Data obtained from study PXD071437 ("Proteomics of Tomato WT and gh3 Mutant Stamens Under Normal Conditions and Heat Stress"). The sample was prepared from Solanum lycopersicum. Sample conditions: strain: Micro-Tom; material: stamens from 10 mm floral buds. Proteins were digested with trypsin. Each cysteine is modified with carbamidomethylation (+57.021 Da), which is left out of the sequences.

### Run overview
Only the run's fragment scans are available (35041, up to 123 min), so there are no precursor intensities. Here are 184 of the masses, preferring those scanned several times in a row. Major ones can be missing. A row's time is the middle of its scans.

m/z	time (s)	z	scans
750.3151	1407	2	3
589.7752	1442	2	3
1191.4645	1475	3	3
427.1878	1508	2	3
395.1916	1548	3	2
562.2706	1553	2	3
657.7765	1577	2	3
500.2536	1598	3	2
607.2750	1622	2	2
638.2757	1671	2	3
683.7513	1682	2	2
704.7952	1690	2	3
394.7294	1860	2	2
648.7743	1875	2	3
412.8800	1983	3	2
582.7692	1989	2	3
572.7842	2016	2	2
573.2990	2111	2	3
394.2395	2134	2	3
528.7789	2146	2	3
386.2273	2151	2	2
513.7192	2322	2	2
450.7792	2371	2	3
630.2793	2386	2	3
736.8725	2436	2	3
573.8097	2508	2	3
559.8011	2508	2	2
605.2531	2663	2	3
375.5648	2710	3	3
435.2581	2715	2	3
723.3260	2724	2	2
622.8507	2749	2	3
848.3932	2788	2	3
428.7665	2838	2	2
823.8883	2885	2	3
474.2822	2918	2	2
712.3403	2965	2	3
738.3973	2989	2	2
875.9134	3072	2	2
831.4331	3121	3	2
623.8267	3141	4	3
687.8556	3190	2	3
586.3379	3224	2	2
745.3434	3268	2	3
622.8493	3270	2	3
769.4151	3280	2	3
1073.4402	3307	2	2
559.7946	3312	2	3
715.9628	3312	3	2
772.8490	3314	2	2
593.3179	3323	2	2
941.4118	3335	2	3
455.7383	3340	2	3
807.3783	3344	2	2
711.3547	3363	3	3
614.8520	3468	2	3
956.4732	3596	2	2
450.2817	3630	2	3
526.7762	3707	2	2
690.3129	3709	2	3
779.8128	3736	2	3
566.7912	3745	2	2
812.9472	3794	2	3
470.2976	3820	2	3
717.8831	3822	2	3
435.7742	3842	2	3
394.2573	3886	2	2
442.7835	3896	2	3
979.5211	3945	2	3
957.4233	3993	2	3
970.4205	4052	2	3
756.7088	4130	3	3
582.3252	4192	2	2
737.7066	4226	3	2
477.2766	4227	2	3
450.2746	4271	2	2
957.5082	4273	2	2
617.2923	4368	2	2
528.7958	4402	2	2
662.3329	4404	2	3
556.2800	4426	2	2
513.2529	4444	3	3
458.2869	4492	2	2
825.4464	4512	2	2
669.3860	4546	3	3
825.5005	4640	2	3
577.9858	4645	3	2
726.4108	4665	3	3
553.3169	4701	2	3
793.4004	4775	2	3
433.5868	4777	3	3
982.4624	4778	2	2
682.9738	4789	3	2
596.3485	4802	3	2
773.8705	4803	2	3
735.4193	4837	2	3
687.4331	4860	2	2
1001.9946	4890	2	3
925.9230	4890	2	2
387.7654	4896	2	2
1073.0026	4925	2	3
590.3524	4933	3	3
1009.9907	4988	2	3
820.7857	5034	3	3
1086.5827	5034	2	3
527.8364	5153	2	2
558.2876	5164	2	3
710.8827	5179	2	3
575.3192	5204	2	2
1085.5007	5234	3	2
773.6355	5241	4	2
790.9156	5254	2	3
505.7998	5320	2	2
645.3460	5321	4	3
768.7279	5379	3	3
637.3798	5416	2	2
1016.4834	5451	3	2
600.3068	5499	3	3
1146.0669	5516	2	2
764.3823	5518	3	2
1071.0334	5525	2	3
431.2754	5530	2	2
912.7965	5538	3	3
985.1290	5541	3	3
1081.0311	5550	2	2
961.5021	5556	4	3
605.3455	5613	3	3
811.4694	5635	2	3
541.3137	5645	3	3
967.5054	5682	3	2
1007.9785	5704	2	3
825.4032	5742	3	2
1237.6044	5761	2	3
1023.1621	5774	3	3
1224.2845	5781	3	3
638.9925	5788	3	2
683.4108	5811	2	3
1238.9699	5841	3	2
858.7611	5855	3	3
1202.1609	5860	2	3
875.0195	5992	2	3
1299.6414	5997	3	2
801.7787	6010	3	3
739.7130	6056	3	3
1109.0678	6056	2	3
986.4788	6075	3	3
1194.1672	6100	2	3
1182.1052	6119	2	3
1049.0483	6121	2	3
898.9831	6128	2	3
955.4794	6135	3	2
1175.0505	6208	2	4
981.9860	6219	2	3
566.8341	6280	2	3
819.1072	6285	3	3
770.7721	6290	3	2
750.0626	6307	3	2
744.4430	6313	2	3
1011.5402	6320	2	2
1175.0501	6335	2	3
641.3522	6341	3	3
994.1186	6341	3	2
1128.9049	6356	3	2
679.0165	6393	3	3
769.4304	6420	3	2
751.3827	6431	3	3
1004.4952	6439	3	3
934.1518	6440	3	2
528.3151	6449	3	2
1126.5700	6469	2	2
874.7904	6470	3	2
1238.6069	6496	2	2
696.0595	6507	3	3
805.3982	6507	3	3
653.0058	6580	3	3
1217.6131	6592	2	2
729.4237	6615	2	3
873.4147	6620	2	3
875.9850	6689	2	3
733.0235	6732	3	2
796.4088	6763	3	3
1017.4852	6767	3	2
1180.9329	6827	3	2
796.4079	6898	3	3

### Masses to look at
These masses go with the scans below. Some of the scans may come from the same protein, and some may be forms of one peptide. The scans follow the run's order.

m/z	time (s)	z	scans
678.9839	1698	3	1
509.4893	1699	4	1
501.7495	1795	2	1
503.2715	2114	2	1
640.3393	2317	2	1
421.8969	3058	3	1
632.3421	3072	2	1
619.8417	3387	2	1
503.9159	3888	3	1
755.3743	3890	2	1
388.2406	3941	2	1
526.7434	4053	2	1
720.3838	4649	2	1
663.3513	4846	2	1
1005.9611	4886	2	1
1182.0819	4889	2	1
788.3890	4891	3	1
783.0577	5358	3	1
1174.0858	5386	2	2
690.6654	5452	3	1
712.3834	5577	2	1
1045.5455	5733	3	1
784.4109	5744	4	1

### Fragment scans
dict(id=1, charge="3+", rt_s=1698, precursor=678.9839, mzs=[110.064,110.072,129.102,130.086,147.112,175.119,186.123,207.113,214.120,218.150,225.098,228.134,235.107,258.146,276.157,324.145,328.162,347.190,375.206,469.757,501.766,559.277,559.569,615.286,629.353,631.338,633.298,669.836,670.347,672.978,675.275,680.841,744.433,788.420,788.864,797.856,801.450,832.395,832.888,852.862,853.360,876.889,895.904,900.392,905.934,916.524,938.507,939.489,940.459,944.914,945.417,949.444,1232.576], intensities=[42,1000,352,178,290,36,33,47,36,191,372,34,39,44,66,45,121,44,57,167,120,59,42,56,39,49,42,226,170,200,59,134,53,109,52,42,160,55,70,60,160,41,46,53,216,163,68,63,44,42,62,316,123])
Matched peaks:
ion	m/z
y1 +K	147.112
y2 +A	218.150
y6	744.433
y8(2+) +EE	501.766
y9(2+) +D	559.277
y10 +D	1232.576
y11(2+) +K	680.841
y14(2+) +STD	832.395
y15(2+) +F	905.934
y16(2+) +S	949.444
y16(3+)	633.298
b2 +HS	225.098
b6	675.275
b14(2+)	852.862
b16(2+) +LA	944.914
y1-H2O	129.102
y1-NH3	130.086
b8-H2O	900.392
p-H2O(3+)	672.978
int SF-CO	207.113
int SF	235.107
imm. H	110.072
b16(2+) M+1	945.417
Best hit: HSFSTDKDDEEREQLAK
Confidence: 99%
Other possibilities: n/a
Protein: NADH dehydrogenase [ubiquinone] iron-sulfur protein 8 (LOC101257611, K4B3H5)

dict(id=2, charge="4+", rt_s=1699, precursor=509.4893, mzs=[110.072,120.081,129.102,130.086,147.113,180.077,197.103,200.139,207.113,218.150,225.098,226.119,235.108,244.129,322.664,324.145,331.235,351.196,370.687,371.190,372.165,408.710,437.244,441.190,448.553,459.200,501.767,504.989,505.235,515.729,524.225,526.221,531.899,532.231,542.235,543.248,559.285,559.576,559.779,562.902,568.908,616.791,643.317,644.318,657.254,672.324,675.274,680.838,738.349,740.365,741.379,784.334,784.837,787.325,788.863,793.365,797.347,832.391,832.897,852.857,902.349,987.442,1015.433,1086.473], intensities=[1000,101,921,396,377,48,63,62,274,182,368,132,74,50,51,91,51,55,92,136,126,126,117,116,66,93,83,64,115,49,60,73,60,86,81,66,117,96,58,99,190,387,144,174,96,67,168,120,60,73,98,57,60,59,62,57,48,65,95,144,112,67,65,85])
The same neutral mass as scan 1, at another charge and at about the same time. The peaks in common include scan 1's b2, b6, b14(2+), y1, y2, y8(2+), y11(2+) and y14(2+).
Matched peaks:
ion	m/z
y1 +K	147.113
y2 +A	218.150
y3 +L	331.235
y7(2+)	437.244
y8(2+) +E	501.767
y10(2+) +DD	616.791
y11(2+) +K	680.838
y12(2+) +D	738.349
y14(2+) +ST	832.391
b2 +HS	225.098
b3 +F	372.165
b4 +S	459.200
b6 +TD	675.274
b13(3+)	526.221
b14(2+) +Q	852.857
b14(3+)	568.908
y1-H2O	129.102
y1-NH3	130.086
y2-H2O	200.139
y11-NH3(2+)	672.324
b4-H2O	441.190
b5-H2O	542.235
a2	197.103
p-H2O(4+)	504.989
p-NH3(4+)	505.235
int SF-CO	207.113
int SF	235.108
int DK	244.129
int EQL	371.190
int EREQ	543.248
imm. H	110.072
imm. F	120.081
y14(2+) M+1	832.897
Best hit: HSFSTDKDDEEREQLAK
Confidence: 99%
Other possibilities: n/a
Protein: NADH dehydrogenase [ubiquinone] iron-sulfur protein 8 (LOC101257611, K4B3H5)

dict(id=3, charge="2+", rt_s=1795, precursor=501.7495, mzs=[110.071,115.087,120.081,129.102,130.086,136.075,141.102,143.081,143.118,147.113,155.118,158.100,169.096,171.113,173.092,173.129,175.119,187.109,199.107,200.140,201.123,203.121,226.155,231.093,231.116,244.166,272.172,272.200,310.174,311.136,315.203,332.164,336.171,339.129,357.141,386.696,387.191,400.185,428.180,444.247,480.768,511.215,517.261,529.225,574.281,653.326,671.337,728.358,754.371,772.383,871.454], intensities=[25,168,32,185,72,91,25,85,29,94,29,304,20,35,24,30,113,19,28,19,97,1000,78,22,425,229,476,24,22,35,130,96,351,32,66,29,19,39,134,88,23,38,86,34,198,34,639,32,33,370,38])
Matched peaks:
ion	m/z
y1 +K	147.113
y2 +P	244.166
y3 +A	315.203
y5 +SD	517.261
y6 +G	574.281
y7 +P	671.337
y7(2+)	336.171
y8 +T	772.383
y8(2+)	386.696
y9 +V	871.454
b2 +MV	231.116
b3 +T	332.164
y1-H2O	129.102
y1-NH3	130.086
y2-H2O	226.155
y7-H2O	653.326
y8-H2O	754.371
a2	203.121
int AP-CO	141.102
int AP	169.096
int TP-CO	171.113
int VT-CO	173.129
int TP	199.107
int VT	201.123
int PGSD	357.141
int PGSDA	428.180
Best hit: MVTPGSDAPK
Confidence: 99%
Other possibilities: n/a
Protein: Fructose-bisphosphate aldolase (A0A3Q7ILY0)

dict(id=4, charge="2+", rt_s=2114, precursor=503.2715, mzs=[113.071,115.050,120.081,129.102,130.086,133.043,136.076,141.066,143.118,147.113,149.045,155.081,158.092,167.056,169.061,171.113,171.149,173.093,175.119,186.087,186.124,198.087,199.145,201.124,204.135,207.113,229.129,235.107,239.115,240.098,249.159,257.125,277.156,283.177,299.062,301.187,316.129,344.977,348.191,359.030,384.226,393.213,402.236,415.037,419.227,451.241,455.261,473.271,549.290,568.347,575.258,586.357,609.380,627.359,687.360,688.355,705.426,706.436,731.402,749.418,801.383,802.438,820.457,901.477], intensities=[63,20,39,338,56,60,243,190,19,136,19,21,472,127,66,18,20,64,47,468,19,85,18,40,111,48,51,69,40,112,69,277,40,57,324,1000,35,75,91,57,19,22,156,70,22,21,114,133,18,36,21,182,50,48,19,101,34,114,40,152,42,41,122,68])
Matched peaks:
ion	m/z
y1 +K	147.113
y2 +G	204.135
y3 +P	301.187
y4 +T	402.236
y5 +A	473.271
y6 +I	586.357
y7 +Y	749.418
y8 +A	820.457
b2 +NA	186.087
b3 +A	257.125
y1-H2O	129.102
y1-NH3	130.086
y2-H2O	186.124
y3-H2O	283.177
y4-H2O	384.226
y5-H2O	455.261
y6-H2O	568.347
y7-H2O	731.402
y8-H2O	802.438
b2-NH3	169.061
b3-H2O	239.115
b3-NH3	240.098
a2	158.092
a3	229.129
int PG	155.081
int AT	173.093
int AY-CO	207.113
int AY	235.107
int YI-CO	249.159
int YI	277.156
int AYI	348.191
int AAYI	419.227
imm. Y	136.076
Best hit: NAAYIATPGK
Confidence: 99%
Other possibilities: n/a
Protein: Fructose-bisphosphate aldolase (A0A3Q7ILY0)

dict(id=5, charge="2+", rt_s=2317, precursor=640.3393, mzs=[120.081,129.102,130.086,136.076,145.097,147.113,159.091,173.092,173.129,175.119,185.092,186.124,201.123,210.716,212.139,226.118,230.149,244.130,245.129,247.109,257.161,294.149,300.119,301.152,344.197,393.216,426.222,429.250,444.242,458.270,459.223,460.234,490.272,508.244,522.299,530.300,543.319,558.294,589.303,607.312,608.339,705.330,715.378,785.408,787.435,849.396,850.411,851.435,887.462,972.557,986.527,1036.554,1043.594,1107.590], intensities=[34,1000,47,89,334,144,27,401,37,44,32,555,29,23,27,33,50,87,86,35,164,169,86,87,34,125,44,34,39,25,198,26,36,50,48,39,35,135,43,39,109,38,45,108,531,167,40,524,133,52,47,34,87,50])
Matched peaks:
ion	m/z
y1 +K	147.113
y2 +M(ox)	294.149
y3 +V	393.216
y4 +D	508.244
y5 +V	607.312
y7 +PF	851.435
y7(2+)	426.222
y8(2+) +K	490.272
y9 +G	1036.554
y10 +A	1107.590
b2 +TA	173.092
b3 +A	244.130
b4 +G	301.152
b5 +K	429.250
b9	887.462
b9(2+)	444.242
b10 +V	986.527
y1-H2O	129.102
y1-NH3	130.086
y2-CH4SO	230.149
y5-H2O	589.303
y7-CH4SO	787.435
y8-CH4SO(2+)	458.270
y9-CH4SO	972.557
y10-CH4SO	1043.594
b3-H2O	226.118
a2	145.097
p-CH4SO(2+)	608.339
int AGK	257.161
int PFV	344.197
int PFVD	459.223
int PFVDV	558.294
int PFVDVM(ox)	705.330
imm. F	120.081
Best hit: TAAGKPFVDVM(ox)K
Confidence: 99%
Other possibilities: n/a
Protein: Fructose-bisphosphate aldolase (A0A3Q7ILY0)

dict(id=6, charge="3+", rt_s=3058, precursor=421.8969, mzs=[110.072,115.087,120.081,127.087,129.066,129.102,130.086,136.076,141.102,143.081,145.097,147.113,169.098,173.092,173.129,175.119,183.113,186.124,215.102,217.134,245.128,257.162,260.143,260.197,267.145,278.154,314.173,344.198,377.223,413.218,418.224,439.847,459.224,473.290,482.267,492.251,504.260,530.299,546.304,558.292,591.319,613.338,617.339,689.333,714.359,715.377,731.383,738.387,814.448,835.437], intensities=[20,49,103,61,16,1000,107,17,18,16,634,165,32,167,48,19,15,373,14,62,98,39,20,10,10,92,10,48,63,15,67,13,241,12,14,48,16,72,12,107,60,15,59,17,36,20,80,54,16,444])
Against scan 5, the neutral mass is about 16.00 Da lighter. Recurring here: that scan's b2 and y1. Moved by the same mass: that scan's y2 to 278.154, y3 to 377.223, y4 to 492.251, y5 to 591.319, y7 to 835.437.
Matched peaks:
ion	m/z
y1 +K	147.113
y2 +M	278.154
y3 +V	377.223
y4 +D	492.251
y5 +V	591.319
y6 +F	738.387
y7 +P	835.437
y7(2+)	418.224
y8(2+) +K	482.267
y10(2+) +AG	546.304
b2 +TA	173.092
y1-H2O	129.102
y1-NH3	130.086
y2-H2O	260.143
a2	145.097
int AA-CO	115.087
int AG	129.066
int AA	143.081
int GK	186.124
int VD	215.102
int PF-CO	217.134
int PF	245.128
int AGK	257.162
int VDV	314.173
int PFV	344.198
int PFVD	459.224
int PFVDV	558.292
int PFVDVM	689.333
imm. F	120.081
Best hit: TAAGKPFVDVMK
Confidence: 99%
Other possibilities: n/a
Protein: Fructose-bisphosphate aldolase (A0A3Q7ILY0)

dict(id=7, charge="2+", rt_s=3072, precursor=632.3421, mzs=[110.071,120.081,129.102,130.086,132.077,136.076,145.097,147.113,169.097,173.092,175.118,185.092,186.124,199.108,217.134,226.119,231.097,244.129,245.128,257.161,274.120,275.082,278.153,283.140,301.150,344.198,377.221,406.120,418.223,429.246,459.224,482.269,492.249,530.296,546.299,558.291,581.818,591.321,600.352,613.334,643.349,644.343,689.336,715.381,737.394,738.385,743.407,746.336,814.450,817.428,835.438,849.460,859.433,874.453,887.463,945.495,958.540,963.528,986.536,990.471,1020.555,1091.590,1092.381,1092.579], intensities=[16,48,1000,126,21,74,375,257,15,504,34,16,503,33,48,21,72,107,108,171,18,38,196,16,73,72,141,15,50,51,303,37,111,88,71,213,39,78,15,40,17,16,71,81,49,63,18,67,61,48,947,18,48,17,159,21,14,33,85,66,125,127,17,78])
Same neutral mass as scan 6, in a different charge state and at about the same time. Shared peaks include scan 6's y3, y4, y5, y6, y7, y7(2+), y8(2+) and y10(2+).
Matched peaks:
ion	m/z
y1 +K	147.113
y2 +M	278.153
y3 +V	377.221
y4 +D	492.249
y5 +V	591.321
y6 +F	738.385
y7 +P	835.438
y7(2+)	418.223
y8 +K	963.528
y8(2+)	482.269
y9 +G	1020.555
y10 +A	1091.590
y10(2+)	546.299
y11(2+) +A	581.818
b2 +TA	173.092
b3 +A	244.129
b4 +G	301.150
b5 +K	429.246
b9	887.463
b10 +V	986.536
y1-H2O	129.102
y1-NH3	130.086
y7-H2O	817.428
b3-H2O	226.119
b4-H2O	283.140
a2	145.097
a10	958.540
int GK	186.124
int PF-CO	217.134
int PF	245.128
int AGK	257.161
int PFV	344.198
int PFVD	459.224
int PFVDV	558.291
int PFVDVM	689.336
imm. F	120.081
Best hit: TAAGKPFVDVMK
Confidence: 99%
Other possibilities: n/a
Protein: Fructose-bisphosphate aldolase (A0A3Q7ILY0)

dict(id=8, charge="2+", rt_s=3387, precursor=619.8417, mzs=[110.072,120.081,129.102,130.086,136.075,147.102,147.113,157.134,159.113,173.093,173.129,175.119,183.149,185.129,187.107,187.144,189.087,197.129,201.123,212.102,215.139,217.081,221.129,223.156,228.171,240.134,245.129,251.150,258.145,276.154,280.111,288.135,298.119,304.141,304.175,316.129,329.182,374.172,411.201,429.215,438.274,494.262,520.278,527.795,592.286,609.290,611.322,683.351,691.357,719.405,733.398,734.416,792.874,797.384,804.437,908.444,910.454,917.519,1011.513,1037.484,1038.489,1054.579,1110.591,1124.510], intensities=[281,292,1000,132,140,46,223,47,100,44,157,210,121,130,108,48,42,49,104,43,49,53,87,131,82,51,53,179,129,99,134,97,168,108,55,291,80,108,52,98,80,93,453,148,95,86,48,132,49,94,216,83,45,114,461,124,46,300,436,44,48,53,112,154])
Matched peaks:
ion	m/z
y1 +K	147.113
y2 +E	276.154
y4 +PF	520.278
y5 +Y	683.351
y6 +N	797.384
y7 +I	910.454
y8 +T	1011.513
y9 +V	1110.591
b2 +KV	228.171
b6	719.405
y1-H2O	129.102
y1-NH3	130.086
y2-H2O	258.145
p-NH3(2+)	611.322
int TIN	329.182
int PFE	374.172
imm. F	120.081
imm. Y	136.075
Best hit: KVTINYPFEK
Confidence: 99%
Other possibilities: n/a
Protein: NADH dehydrogenase [ubiquinone] iron-sulfur protein 8 (LOC101257611, K4B3H5)

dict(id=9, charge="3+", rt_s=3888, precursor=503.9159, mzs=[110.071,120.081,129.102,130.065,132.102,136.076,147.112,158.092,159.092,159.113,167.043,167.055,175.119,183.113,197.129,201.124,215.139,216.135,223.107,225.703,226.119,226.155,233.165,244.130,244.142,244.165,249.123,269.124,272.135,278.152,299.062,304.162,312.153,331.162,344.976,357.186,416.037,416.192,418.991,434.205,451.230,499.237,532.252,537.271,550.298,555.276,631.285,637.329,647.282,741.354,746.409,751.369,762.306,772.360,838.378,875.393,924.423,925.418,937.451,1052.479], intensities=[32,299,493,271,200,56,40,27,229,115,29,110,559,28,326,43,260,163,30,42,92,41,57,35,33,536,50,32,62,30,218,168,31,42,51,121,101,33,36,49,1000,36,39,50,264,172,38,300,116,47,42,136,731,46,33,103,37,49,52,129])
Matched peaks:
ion	m/z
y1 +R	175.119
y2 +E	304.162
y3 +F	451.230
y3(2+)	226.119
y4 +V	550.298
y5 +S	637.329
y6 +N	751.369
y7 +W	937.451
y8 +D	1052.479
y1-NH3	158.092
y3-NH3	434.205
b3-H2O	312.153
b5-H2O	555.276
b6-H2O	741.354
a2	215.139
int LS-H2O	183.113
int LS	201.124
int SK	216.135
int KD	244.130
int SKD	331.162
imm. F	120.081
imm. W	159.092
Best hit: ELSKDWNSVFER
Confidence: 99%
Other possibilities: n/a
Protein: NADH dehydrogenase [ubiquinone] iron-sulfur protein 8 (LOC101257611, K4B3H5)

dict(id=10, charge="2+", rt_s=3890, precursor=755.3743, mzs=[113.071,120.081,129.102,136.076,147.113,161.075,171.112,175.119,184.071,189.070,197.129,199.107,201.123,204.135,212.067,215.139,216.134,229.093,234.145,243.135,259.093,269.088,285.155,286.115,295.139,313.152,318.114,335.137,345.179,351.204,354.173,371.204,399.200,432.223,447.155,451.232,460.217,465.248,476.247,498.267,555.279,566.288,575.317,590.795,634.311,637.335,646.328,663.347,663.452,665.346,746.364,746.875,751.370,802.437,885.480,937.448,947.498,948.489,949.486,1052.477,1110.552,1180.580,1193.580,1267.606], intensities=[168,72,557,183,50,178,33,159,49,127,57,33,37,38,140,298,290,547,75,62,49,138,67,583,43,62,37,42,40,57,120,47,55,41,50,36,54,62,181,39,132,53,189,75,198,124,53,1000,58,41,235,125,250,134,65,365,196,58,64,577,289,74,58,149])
The same neutral mass as scan 9, in a different charge state and at about the same time. The peaks in common include scan 9's y1, y3, y5, y6, y7 and y8.
Matched peaks:
ion	m/z
y1 +R	175.119
y3 +FE	451.232
y5 +SV	637.335
y6 +N	751.370
y7 +W	937.448
y8 +D	1052.477
y9 +K	1180.580
y9(2+)	590.795
y10 +S	1267.606
y10(2+)	634.311
b2 +EL	243.135
b5-H2O	555.279
a2	215.139
p-H2O(2+)	746.364
imm. F	120.081
Best hit: ELSKDWNSVFER
Confidence: 90%
Other possibilities: n/a
Protein: NADH dehydrogenase [ubiquinone] iron-sulfur protein 8 (LOC101257611, K4B3H5)

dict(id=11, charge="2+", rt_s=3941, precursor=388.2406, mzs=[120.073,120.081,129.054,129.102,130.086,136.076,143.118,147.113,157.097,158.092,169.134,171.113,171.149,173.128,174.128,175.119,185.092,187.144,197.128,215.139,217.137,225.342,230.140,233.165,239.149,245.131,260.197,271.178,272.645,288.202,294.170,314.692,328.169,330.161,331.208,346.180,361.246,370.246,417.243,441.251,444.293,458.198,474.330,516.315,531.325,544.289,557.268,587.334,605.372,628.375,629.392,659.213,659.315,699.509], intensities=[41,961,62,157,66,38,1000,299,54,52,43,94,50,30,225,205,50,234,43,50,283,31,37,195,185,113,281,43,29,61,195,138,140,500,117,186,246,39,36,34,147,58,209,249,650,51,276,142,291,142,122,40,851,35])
Matched peaks:
ion	m/z
y1 +K	147.113
y2 +L	260.197
y3 +T	361.246
y4 +L	474.330
y5 +M	605.372
b2 +GL	171.113
y1-H2O	129.102
y1-NH3	130.086
a2	143.118
int MLT-H2O	328.169
int MLT	346.180
Best hit: GLMLTLK
Confidence: 85%
Other possibilities: n/a
Protein: NADH dehydrogenase [ubiquinone] iron-sulfur protein 8 (LOC101257611, K4B3H5)

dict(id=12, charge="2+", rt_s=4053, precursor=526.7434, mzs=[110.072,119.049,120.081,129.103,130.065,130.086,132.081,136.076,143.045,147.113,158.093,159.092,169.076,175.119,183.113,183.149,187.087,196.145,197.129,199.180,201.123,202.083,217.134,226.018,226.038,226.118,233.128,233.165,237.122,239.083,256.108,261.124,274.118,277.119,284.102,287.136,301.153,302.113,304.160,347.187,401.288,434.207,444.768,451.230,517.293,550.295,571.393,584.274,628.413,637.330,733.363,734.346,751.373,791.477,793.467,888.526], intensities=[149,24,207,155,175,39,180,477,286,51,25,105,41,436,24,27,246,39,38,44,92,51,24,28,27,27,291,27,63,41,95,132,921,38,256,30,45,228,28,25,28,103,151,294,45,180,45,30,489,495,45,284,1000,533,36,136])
Relative to scan 9, the neutral mass is about 457.25 Da lighter. Shared peaks include scan 9's y1, y2, y3, y4, y5 and y6.
Matched peaks:
ion	m/z
y1 +R	175.119
y2 +E	304.160
y3 +F	451.230
y4 +V	550.295
y5 +S	637.330
y6 +N	751.373
b2 +DW	302.113
y1-NH3	158.093
y2-NH3	287.136
y3-NH3	434.207
y6-H2O	733.363
y6-NH3	734.346
b2-H2O	284.102
a2	274.118
int NS	202.083
int FE	277.119
int NSV	301.153
imm. F	120.081
imm. W	159.092
Best hit: DWNSVFER
Confidence: 99%
Other possibilities: n/a
Protein: NADH dehydrogenase [ubiquinone] iron-sulfur protein 8 (LOC101257611, K4B3H5)

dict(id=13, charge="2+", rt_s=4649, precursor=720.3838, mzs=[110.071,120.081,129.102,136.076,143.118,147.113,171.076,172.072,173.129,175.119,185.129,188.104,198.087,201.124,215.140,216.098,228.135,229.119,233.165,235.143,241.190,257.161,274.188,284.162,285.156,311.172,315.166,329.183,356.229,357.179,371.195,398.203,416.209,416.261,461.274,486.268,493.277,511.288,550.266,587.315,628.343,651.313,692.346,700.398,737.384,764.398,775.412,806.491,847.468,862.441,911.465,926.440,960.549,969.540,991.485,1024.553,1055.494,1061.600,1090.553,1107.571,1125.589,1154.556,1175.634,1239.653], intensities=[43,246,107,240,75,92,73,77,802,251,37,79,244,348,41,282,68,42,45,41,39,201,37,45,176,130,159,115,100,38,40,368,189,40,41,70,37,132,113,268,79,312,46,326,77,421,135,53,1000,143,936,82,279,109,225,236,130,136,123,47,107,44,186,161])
Matched peaks:
ion	m/z
y1 +R	175.119
y2 +V	274.188
y4 +EM(ox)	550.266
y5 +T	651.313
y6 +L	764.398
y7 +F	911.465
y8 +L	1024.553
y9 +T	1125.589
b2 +SI	201.124
b3 +N	315.166
y2-NH3	257.161
y4-CH4SO	486.268
y5-CH4SO	587.315
y6-CH4SO	700.398
y7-CH4SO	847.468
y8-CH4SO	960.549
y9-CH4SO	1061.600
b4-H2O	398.203
b5-H2O	511.288
a2	173.129
int NT-CO	188.104
int NT-H2O	198.087
int TL	215.140
int NT	216.098
int IN	228.135
int INT-H2O	311.172
int INT	329.183
imm. F	120.081
Best hit: SINTLFLTEM(ox)VR
Confidence: 99%
Other possibilities: n/a
Protein: NADH dehydrogenase [ubiquinone] iron-sulfur protein 8 (LOC101257611, K4B3H5)

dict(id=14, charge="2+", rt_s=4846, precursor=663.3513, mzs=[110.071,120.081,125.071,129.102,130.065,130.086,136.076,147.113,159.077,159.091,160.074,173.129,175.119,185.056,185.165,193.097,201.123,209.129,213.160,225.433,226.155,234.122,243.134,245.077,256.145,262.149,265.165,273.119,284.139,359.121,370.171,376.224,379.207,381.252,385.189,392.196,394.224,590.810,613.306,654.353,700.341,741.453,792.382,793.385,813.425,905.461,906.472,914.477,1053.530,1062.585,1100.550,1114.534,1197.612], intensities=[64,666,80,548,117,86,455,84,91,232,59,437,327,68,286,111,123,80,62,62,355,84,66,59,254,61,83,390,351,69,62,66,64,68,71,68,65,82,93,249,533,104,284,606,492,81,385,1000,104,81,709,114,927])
Matched peaks:
ion	m/z
y1 +R	175.119
y3 +FG	379.207
y5 +FS	613.306
y6 +S	700.341
y7 +L	813.425
y8 +T	914.477
y9 +W	1100.550
y10 +P	1197.612
b2 +KP	226.155
b2-NH3	209.129
b3-H2O	394.224
p-H2O(2+)	654.353
int LS-CO	173.129
int LS	201.123
int PW-CO	256.145
int PW	284.139
int PWT	385.189
imm. F	120.081
imm. W	159.091
Best hit: KPWTLSFSFGR
Confidence: 99%
Other possibilities: n/a
Protein: Fructose-bisphosphate aldolase (A0A3Q7ILY0)

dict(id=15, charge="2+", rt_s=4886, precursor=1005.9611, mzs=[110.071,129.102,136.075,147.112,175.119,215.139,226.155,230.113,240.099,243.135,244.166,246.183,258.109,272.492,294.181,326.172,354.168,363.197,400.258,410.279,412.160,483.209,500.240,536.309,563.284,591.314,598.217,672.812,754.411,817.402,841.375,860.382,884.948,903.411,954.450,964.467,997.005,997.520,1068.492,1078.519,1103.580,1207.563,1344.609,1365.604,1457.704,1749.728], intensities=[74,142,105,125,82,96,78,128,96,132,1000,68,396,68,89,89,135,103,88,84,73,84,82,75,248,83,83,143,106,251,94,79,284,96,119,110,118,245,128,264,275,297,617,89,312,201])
Matched peaks:
ion	m/z
y1 +K	147.112
y2 +P	244.166
y5 +GFD	563.284
y7 +YD	841.375
y8 +L	954.450
y9 +N	1068.492
b2 +QE	258.109
b4 +IE	500.240
y1-H2O	129.102
y2-H2O	226.155
y11-NH3	1365.604
b2-H2O	240.099
b3-NH3	354.168
b4-NH3	483.209
b14-H2O	1749.728
a2	230.113
imm. Y	136.075
Best hit: QEIEEQWNLYDGFDPK
Confidence: 99%
Other possibilities: n/a
Protein: Sucrose-phosphate synthase (LOC101055611, H9BYP5)

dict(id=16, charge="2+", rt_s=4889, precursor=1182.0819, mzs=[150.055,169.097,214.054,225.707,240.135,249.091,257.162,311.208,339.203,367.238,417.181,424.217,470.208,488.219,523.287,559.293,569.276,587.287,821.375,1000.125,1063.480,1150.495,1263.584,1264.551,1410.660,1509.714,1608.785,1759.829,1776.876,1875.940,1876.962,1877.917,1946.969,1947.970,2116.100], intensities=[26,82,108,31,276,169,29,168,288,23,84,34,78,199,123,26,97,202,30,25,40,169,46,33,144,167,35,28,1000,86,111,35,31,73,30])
Matched peaks:
ion	m/z
y7	821.375
y10 +GGQ	1063.480
y11 +S	1150.495
y12 +L	1263.584
y13 +F	1410.660
y14 +V	1509.714
y15 +V	1608.785
y17 +PA	1776.876
y18 +V	1875.940
y19 +A	1946.969
b2 +TM(ox)	249.091
b4 +PA	417.181
b5 +A	488.219
b6 +V	587.287
y17-NH3	1759.829
b5-CH4SO	424.217
b5-H2O	470.208
b6-CH4SO	523.287
b6-H2O	569.276
a6	559.293
int PA	169.097
int PAA	240.135
int PAAV	339.203
Best hit: TM(ox)PAAVPAVVFLSGGQSEEEATR
Confidence: 99%
Other possibilities: n/a
Protein: Fructose-bisphosphate aldolase (A0A3Q7ILY0)

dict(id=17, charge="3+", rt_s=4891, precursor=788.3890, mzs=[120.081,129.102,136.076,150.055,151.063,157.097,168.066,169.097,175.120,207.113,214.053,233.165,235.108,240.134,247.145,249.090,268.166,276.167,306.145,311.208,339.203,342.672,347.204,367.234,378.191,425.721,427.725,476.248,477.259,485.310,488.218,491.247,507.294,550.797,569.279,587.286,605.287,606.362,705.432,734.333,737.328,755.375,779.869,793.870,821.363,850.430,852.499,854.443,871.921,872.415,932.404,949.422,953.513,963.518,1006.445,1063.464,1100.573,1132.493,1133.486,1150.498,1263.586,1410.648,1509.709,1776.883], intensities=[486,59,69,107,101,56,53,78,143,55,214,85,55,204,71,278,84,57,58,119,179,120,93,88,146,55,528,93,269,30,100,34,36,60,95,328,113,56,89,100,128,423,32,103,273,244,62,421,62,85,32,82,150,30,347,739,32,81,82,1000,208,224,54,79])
Same neutral mass as scan 16, at another charge and at about the same time. Shared peaks include that scan's b6, y7, y10, y11, y12, y13, y14 and y17.
Matched peaks:
ion	m/z
y1 +R	175.120
y2 +T	276.167
y3 +A	347.204
y4 +E	476.248
y5 +E	605.287
y6 +E	734.333
y7 +S	821.363
y8 +Q	949.422
y9 +G	1006.445
y10 +G	1063.464
y11 +S	1150.498
y12 +L	1263.586
y13 +F	1410.648
y14 +V	1509.709
y17 +PAV	1776.883
b2 +TM(ox)	249.090
b5 +PAA	488.218
b6 +V	587.286
b8 +PA	755.375
b9 +V	854.443
b10 +V	953.513
b11 +F	1100.573
y8-NH3	932.404
y11-H2O	1132.493
b6-H2O	569.279
int PA	169.097
int PAA	240.134
int VF	247.145
int AVP	268.166
int PAAV	339.203
int VPAV	367.234
int PAAVPA	507.294
imm. F	120.081
Best hit: TM(ox)PAAVPAVVFLSGGQSEEEATR
Confidence: 99%
Other possibilities: n/a
Protein: Fructose-bisphosphate aldolase (A0A3Q7ILY0)

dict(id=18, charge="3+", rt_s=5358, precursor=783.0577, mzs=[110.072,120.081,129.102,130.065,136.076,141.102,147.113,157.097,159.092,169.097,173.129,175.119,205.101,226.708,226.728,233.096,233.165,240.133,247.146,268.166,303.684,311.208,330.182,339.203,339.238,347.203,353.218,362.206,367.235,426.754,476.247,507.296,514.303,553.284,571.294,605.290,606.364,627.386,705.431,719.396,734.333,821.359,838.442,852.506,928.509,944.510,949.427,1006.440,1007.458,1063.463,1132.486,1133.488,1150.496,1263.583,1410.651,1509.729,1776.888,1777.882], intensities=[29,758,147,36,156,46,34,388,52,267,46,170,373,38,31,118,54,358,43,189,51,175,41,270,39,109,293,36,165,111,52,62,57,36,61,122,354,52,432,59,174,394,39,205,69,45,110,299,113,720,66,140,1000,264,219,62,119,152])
Against scan 17, this peptide measures about 15.99 Da lighter. Recurring here: that scan's y8, y9, y10, y11, y12, y13, y14 and y17. Moved by the same mass: that scan's b2 to 233.096, b6 to 571.294, b9 to 838.442.
Matched peaks:
ion	m/z
y1 +R	175.119
y3 +AT	347.203
y4 +E	476.247
y5 +E	605.290
y6 +E	734.333
y7 +S	821.359
y8 +Q	949.427
y9 +G	1006.440
y10 +G	1063.463
y11 +S	1150.496
y12 +L	1263.583
y13 +F	1410.651
y14 +V	1509.729
y17 +PAV	1776.888
b2 +TM	233.096
b6	571.294
b9 +PAV	838.442
y3-NH3	330.182
y11-H2O	1132.486
y11-NH3	1133.488
b6-H2O	553.284
a2	205.101
int PA-CO	141.102
int PA	169.097
int PAA	240.133
int VF	247.146
int AVP	268.166
int PAAV	339.203
int VPAV	367.235
int PAAVPA	507.296
int PAVVF	514.303
int PAVVFL	627.386
imm. F	120.081
y17 M+1	1777.882
Best hit: TMPAAVPAVVFLSGGQSEEEATR
Confidence: 99%
Other possibilities: n/a
Protein: Fructose-bisphosphate aldolase (A0A3Q7ILY0)

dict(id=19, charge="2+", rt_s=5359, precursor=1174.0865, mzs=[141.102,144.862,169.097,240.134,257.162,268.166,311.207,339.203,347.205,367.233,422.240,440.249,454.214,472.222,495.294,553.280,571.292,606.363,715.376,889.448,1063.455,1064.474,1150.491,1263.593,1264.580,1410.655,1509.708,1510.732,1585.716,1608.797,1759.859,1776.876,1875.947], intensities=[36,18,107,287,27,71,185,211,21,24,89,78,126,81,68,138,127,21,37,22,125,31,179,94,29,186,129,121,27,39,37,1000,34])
Same neutral mass as scan 18, in a different charge state and at about the same time. The peaks in common include that scan's b6, y3, y10, y11, y12, y13, y14 and y17.
Matched peaks:
ion	m/z
y3 +ATR	347.205
y10	1063.455
y11 +S	1150.491
y12 +L	1263.593
y13 +F	1410.655
y14 +V	1509.708
y15 +V	1608.797
y17 +PA	1776.876
y18 +V	1875.947
b5	472.222
b6 +V	571.292
y17-NH3	1759.859
b5-H2O	454.214
b6-H2O	553.280
int PA-CO	141.102
int PA	169.097
int PAA	240.134
int AVP	268.166
int PAAV	339.203
int VPAV	367.233
Best hit: TMPAAVPAVVFLSGGQSEEEATR
Confidence: 90%
Other possibilities: n/a
Protein: Fructose-bisphosphate aldolase (A0A3Q7ILY0)

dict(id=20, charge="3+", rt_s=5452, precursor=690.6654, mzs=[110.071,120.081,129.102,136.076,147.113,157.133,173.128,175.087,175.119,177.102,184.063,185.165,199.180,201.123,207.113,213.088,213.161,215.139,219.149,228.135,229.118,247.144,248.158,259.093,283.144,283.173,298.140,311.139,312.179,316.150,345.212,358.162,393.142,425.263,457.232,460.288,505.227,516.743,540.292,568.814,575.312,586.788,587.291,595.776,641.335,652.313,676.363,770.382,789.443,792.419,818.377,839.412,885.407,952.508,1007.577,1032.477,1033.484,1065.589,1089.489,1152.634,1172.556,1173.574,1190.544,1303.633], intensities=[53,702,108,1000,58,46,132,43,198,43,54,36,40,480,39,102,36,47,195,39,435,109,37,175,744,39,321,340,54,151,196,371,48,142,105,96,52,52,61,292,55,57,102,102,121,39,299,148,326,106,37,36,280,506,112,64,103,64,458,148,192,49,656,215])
Matched peaks:
ion	m/z
y1 +R	175.119
y2 +H	312.179
y3 +L	425.263
y4 +D	540.292
y5 +T	641.335
y6 +E	770.382
y7 +D	885.407
y8 +F	1032.477
y8(2+)	516.743
y9 +G	1089.489
y10 +T	1190.544
y10(2+)	595.776
y11 +I	1303.633
y11(2+)	652.313
y15(3+)	587.291
b2 +YF	311.139
a2	283.144
int VI-CO	185.165
int VE-CO	201.123
int VI	213.161
int IT	215.139
int FV-CO	219.149
int VE	229.118
int FV	247.144
int EE	259.093
int VEE	358.162
int VEEV	457.232
int FVEE	505.227
imm. H	110.071
imm. F	120.081
imm. Y	136.076
Best hit: YFVEEVITGFDETDLHR
Confidence: 99%
Other possibilities: n/a
Protein: Sucrose-phosphate synthase (LOC101055611, H9BYP5)

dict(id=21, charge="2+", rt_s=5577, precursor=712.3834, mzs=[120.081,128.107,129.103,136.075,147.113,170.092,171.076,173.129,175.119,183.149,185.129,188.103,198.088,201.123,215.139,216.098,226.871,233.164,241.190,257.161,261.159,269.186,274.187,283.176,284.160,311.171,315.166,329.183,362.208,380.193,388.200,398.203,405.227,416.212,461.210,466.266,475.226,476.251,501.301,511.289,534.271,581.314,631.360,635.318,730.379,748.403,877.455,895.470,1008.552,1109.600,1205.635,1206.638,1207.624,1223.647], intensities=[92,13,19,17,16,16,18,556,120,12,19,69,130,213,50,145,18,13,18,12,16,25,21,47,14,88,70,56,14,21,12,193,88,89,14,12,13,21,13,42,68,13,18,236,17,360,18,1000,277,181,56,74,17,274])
Against scan 13, the neutral mass is about 16.00 Da lighter. Shared peaks include scan 13's b2, b3, y1 and y2. Shifted by that mass: scan 13's y4 to 534.271, y5 to 635.318, y6 to 748.403, y7 to 895.470, y8 to 1008.552.
Matched peaks:
ion	m/z
y1 +R	175.119
y2 +V	274.187
y3 +M	405.227
y4 +E	534.271
y5 +T	635.318
y6 +L	748.403
y7 +F	895.470
y8 +L	1008.552
y9 +T	1109.600
y10 +N	1223.647
b2 +SI	201.123
b3 +N	315.166
b4 +T	416.212
y2-NH3	257.161
y3-NH3	388.200
y7-H2O	877.455
y10-H2O	1205.635
b4-H2O	398.203
b5-H2O	511.289
a2	173.129
int NT-CO	188.103
int NT-H2O	198.088
int TL	215.139
int NT	216.098
int LF-CO	233.164
int LF	261.159
int INT-H2O	311.171
int INT	329.183
int TLF	362.208
int LTEM	475.226
int NTLF	476.251
imm. F	120.081
y10-H2O M+1	1206.638
Best hit: SINTLFLTEMVR
Confidence: 99%
Other possibilities: n/a
Protein: NADH dehydrogenase [ubiquinone] iron-sulfur protein 8 (LOC101257611, K4B3H5)

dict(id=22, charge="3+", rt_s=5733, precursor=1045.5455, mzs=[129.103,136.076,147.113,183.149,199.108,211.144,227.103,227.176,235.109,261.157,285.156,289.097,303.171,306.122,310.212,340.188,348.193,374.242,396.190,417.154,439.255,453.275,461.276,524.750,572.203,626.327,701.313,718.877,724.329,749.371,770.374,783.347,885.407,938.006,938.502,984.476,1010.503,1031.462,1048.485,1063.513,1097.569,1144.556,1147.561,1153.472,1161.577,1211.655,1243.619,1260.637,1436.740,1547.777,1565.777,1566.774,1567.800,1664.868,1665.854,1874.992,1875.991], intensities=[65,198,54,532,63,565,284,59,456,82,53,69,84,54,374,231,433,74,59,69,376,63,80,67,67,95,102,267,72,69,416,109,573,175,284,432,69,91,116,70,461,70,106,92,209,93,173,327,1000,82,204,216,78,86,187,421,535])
Matched peaks:
ion	m/z
y1 +K	147.113
y2 +N	261.157
y3 +I	374.242
y5 +HD	626.327
y7 +GS	770.374
y8 +D	885.407
y9 +V	984.476
y10 +L	1097.569
y13 +PEI	1436.740
y13(2+)	718.877
y14 +E	1565.777
y15 +V	1664.868
y17 +PI	1874.992
y17(2+)	938.006
b2 +YA	235.109
b3 +I	348.193
b4 +I	461.276
b6 +CQ	749.371
b9 +QNG	1048.485
b10 +L	1161.577
b11 +V	1260.637
y1-H2O	129.103
y14-H2O	1547.777
b9-NH3	1031.462
b10-NH3	1144.556
b11-NH3	1243.619
int PI-CO	183.149
int EP-CO	199.108
int PI	211.144
int EP	227.103
int II	227.176
int NGL	285.156
int CQ	289.097
int LVP	310.212
int PEI	340.188
int CQQ	417.154
int PIVE	439.255
int PEIL	453.275
imm. Y	136.076
y17(2+) M+1	938.502
y14 M+1	1566.774
y17 M+1	1875.991
Best hit: YAIICQQNGLVPIVEPEILVDGSHDINK
Confidence: 99%
Other possibilities: n/a
Protein: Fructose-bisphosphate aldolase (A0A3Q7ILY0)

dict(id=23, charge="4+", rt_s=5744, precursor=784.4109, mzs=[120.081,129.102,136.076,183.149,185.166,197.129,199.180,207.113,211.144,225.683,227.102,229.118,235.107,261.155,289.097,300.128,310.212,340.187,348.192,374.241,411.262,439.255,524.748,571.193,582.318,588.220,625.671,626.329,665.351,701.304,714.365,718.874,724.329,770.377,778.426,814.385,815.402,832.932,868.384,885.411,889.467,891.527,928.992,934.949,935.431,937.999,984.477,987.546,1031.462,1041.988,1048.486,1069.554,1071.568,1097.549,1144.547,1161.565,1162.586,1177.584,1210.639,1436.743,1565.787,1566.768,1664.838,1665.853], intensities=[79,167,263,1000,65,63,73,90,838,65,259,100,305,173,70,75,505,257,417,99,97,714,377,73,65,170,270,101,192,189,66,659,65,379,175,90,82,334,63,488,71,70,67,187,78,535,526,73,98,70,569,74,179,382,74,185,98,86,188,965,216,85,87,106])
Same neutral mass as scan 22, in a different charge state and at about the same time. The peaks in common include scan 22's y8, y9, y10, y13, y13(2+), y14, y15 and y17(2+).
Matched peaks:
ion	m/z
y2 +NK	261.155
y3 +I	374.241
y5 +HD	626.329
y7 +GS	770.377
y8 +D	885.411
y9 +V	984.477
y10 +L	1097.549
y11 +I	1210.639
y13 +PE	1436.743
y13(2+)	718.874
y14 +E	1565.787
y15 +V	1664.838
y15(2+)	832.932
y16(2+) +I	889.467
y17(2+) +P	937.999
y17(3+)	625.671
y18(2+) +V	987.546
b2 +YA	235.107
b3 +I	348.192
b9	1048.486
b10 +L	1161.565
y1-H2O	129.102
y8-NH3	868.384
y17-H2O(2+)	928.992
b9-NH3	1031.462
b10-NH3	1144.547
a2	207.113
int PI-CO	183.149
int VP	197.129
int PI	211.144
int EP	227.102
int VE	229.118
int CQ	289.097
int QNG	300.128
int LVP	310.212
int PEI	340.187
int PIVE	439.255
int PIVEPE	665.351
imm. Y	136.076
y15 M+1	1665.853
Best hit: YAIICQQNGLVPIVEPEILVDGSHDINK
Confidence: 99%
Other possibilities: n/a
Protein: Fructose-bisphosphate aldolase (A0A3Q7ILY0)

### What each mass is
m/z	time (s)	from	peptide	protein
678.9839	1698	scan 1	HSFSTDKDDEEREQLAK	NADH dehydrogenase [ubiquinone] iron-sulfur protein 8 (K4B3H5)
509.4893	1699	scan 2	HSFSTDKDDEEREQLAK	NADH dehydrogenase [ubiquinone] iron-sulfur protein 8 (K4B3H5)
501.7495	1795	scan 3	MVTPGSDAPK	Fructose-bisphosphate aldolase (A0A3Q7ILY0)
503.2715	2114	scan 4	NAAYIATPGK	Fructose-bisphosphate aldolase (A0A3Q7ILY0)
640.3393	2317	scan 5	TAAGKPFVDVM(ox)K	Fructose-bisphosphate aldolase (A0A3Q7ILY0)
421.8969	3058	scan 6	TAAGKPFVDVMK	Fructose-bisphosphate aldolase (A0A3Q7ILY0)
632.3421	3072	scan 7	TAAGKPFVDVMK	Fructose-bisphosphate aldolase (A0A3Q7ILY0)
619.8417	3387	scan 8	KVTINYPFEK	NADH dehydrogenase [ubiquinone] iron-sulfur protein 8 (K4B3H5)
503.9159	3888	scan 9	ELSKDWNSVFER	NADH dehydrogenase [ubiquinone] iron-sulfur protein 8 (K4B3H5)
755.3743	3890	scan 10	ELSKDWNSVFER	NADH dehydrogenase [ubiquinone] iron-sulfur protein 8 (K4B3H5)
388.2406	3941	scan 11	GLMLTLK	NADH dehydrogenase [ubiquinone] iron-sulfur protein 8 (K4B3H5)
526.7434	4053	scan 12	DWNSVFER	NADH dehydrogenase [ubiquinone] iron-sulfur protein 8 (K4B3H5)
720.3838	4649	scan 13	SINTLFLTEM(ox)VR	NADH dehydrogenase [ubiquinone] iron-sulfur protein 8 (K4B3H5)
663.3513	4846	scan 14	KPWTLSFSFGR	Fructose-bisphosphate aldolase (A0A3Q7ILY0)
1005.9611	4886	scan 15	QEIEEQWNLYDGFDPK	Sucrose-phosphate synthase (H9BYP5)
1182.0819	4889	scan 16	TM(ox)PAAVPAVVFLSGGQSEEEATR	Fructose-bisphosphate aldolase (A0A3Q7ILY0)
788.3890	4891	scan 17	TM(ox)PAAVPAVVFLSGGQSEEEATR	Fructose-bisphosphate aldolase (A0A3Q7ILY0)
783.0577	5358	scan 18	TMPAAVPAVVFLSGGQSEEEATR	Fructose-bisphosphate aldolase (A0A3Q7ILY0)
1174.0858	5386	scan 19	TMPAAVPAVVFLSGGQSEEEATR	Fructose-bisphosphate aldolase (A0A3Q7ILY0)
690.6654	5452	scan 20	YFVEEVITGFDETDLHR	Sucrose-phosphate synthase (H9BYP5)
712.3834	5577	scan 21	SINTLFLTEMVR	NADH dehydrogenase [ubiquinone] iron-sulfur protein 8 (K4B3H5)
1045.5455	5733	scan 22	YAIICQQNGLVPIVEPEILVDGSHDINK	Fructose-bisphosphate aldolase (A0A3Q7ILY0)
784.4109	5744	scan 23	YAIICQQNGLVPIVEPEILVDGSHDINK	Fructose-bisphosphate aldolase (A0A3Q7ILY0)

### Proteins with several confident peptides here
- Scans 1, 2, 8, 9, 10, 11, 12, 13 and 21: 6 peptides of NADH dehydrogenase [ubiquinone] iron-sulfur protein 8 (LOC101257611, K4B3H5). These scans cover residues 45-92 and 98-107 of its 229 residues.
- Scans 3, 4, 5, 6, 7, 14, 16, 17, 18, 19, 22 and 23: 6 peptides of Fructose-bisphosphate aldolase (A0A3Q7ILY0). These scans cover residues 13-22, 81-92, 167-194, 226-235, 252-274 and 286-296 of its 356 residues.
- Scans 15 and 20: 2 peptides of Sucrose-phosphate synthase (LOC101055611, H9BYP5). These scans cover residues 41-57 and 386-401 of its 1045 residues.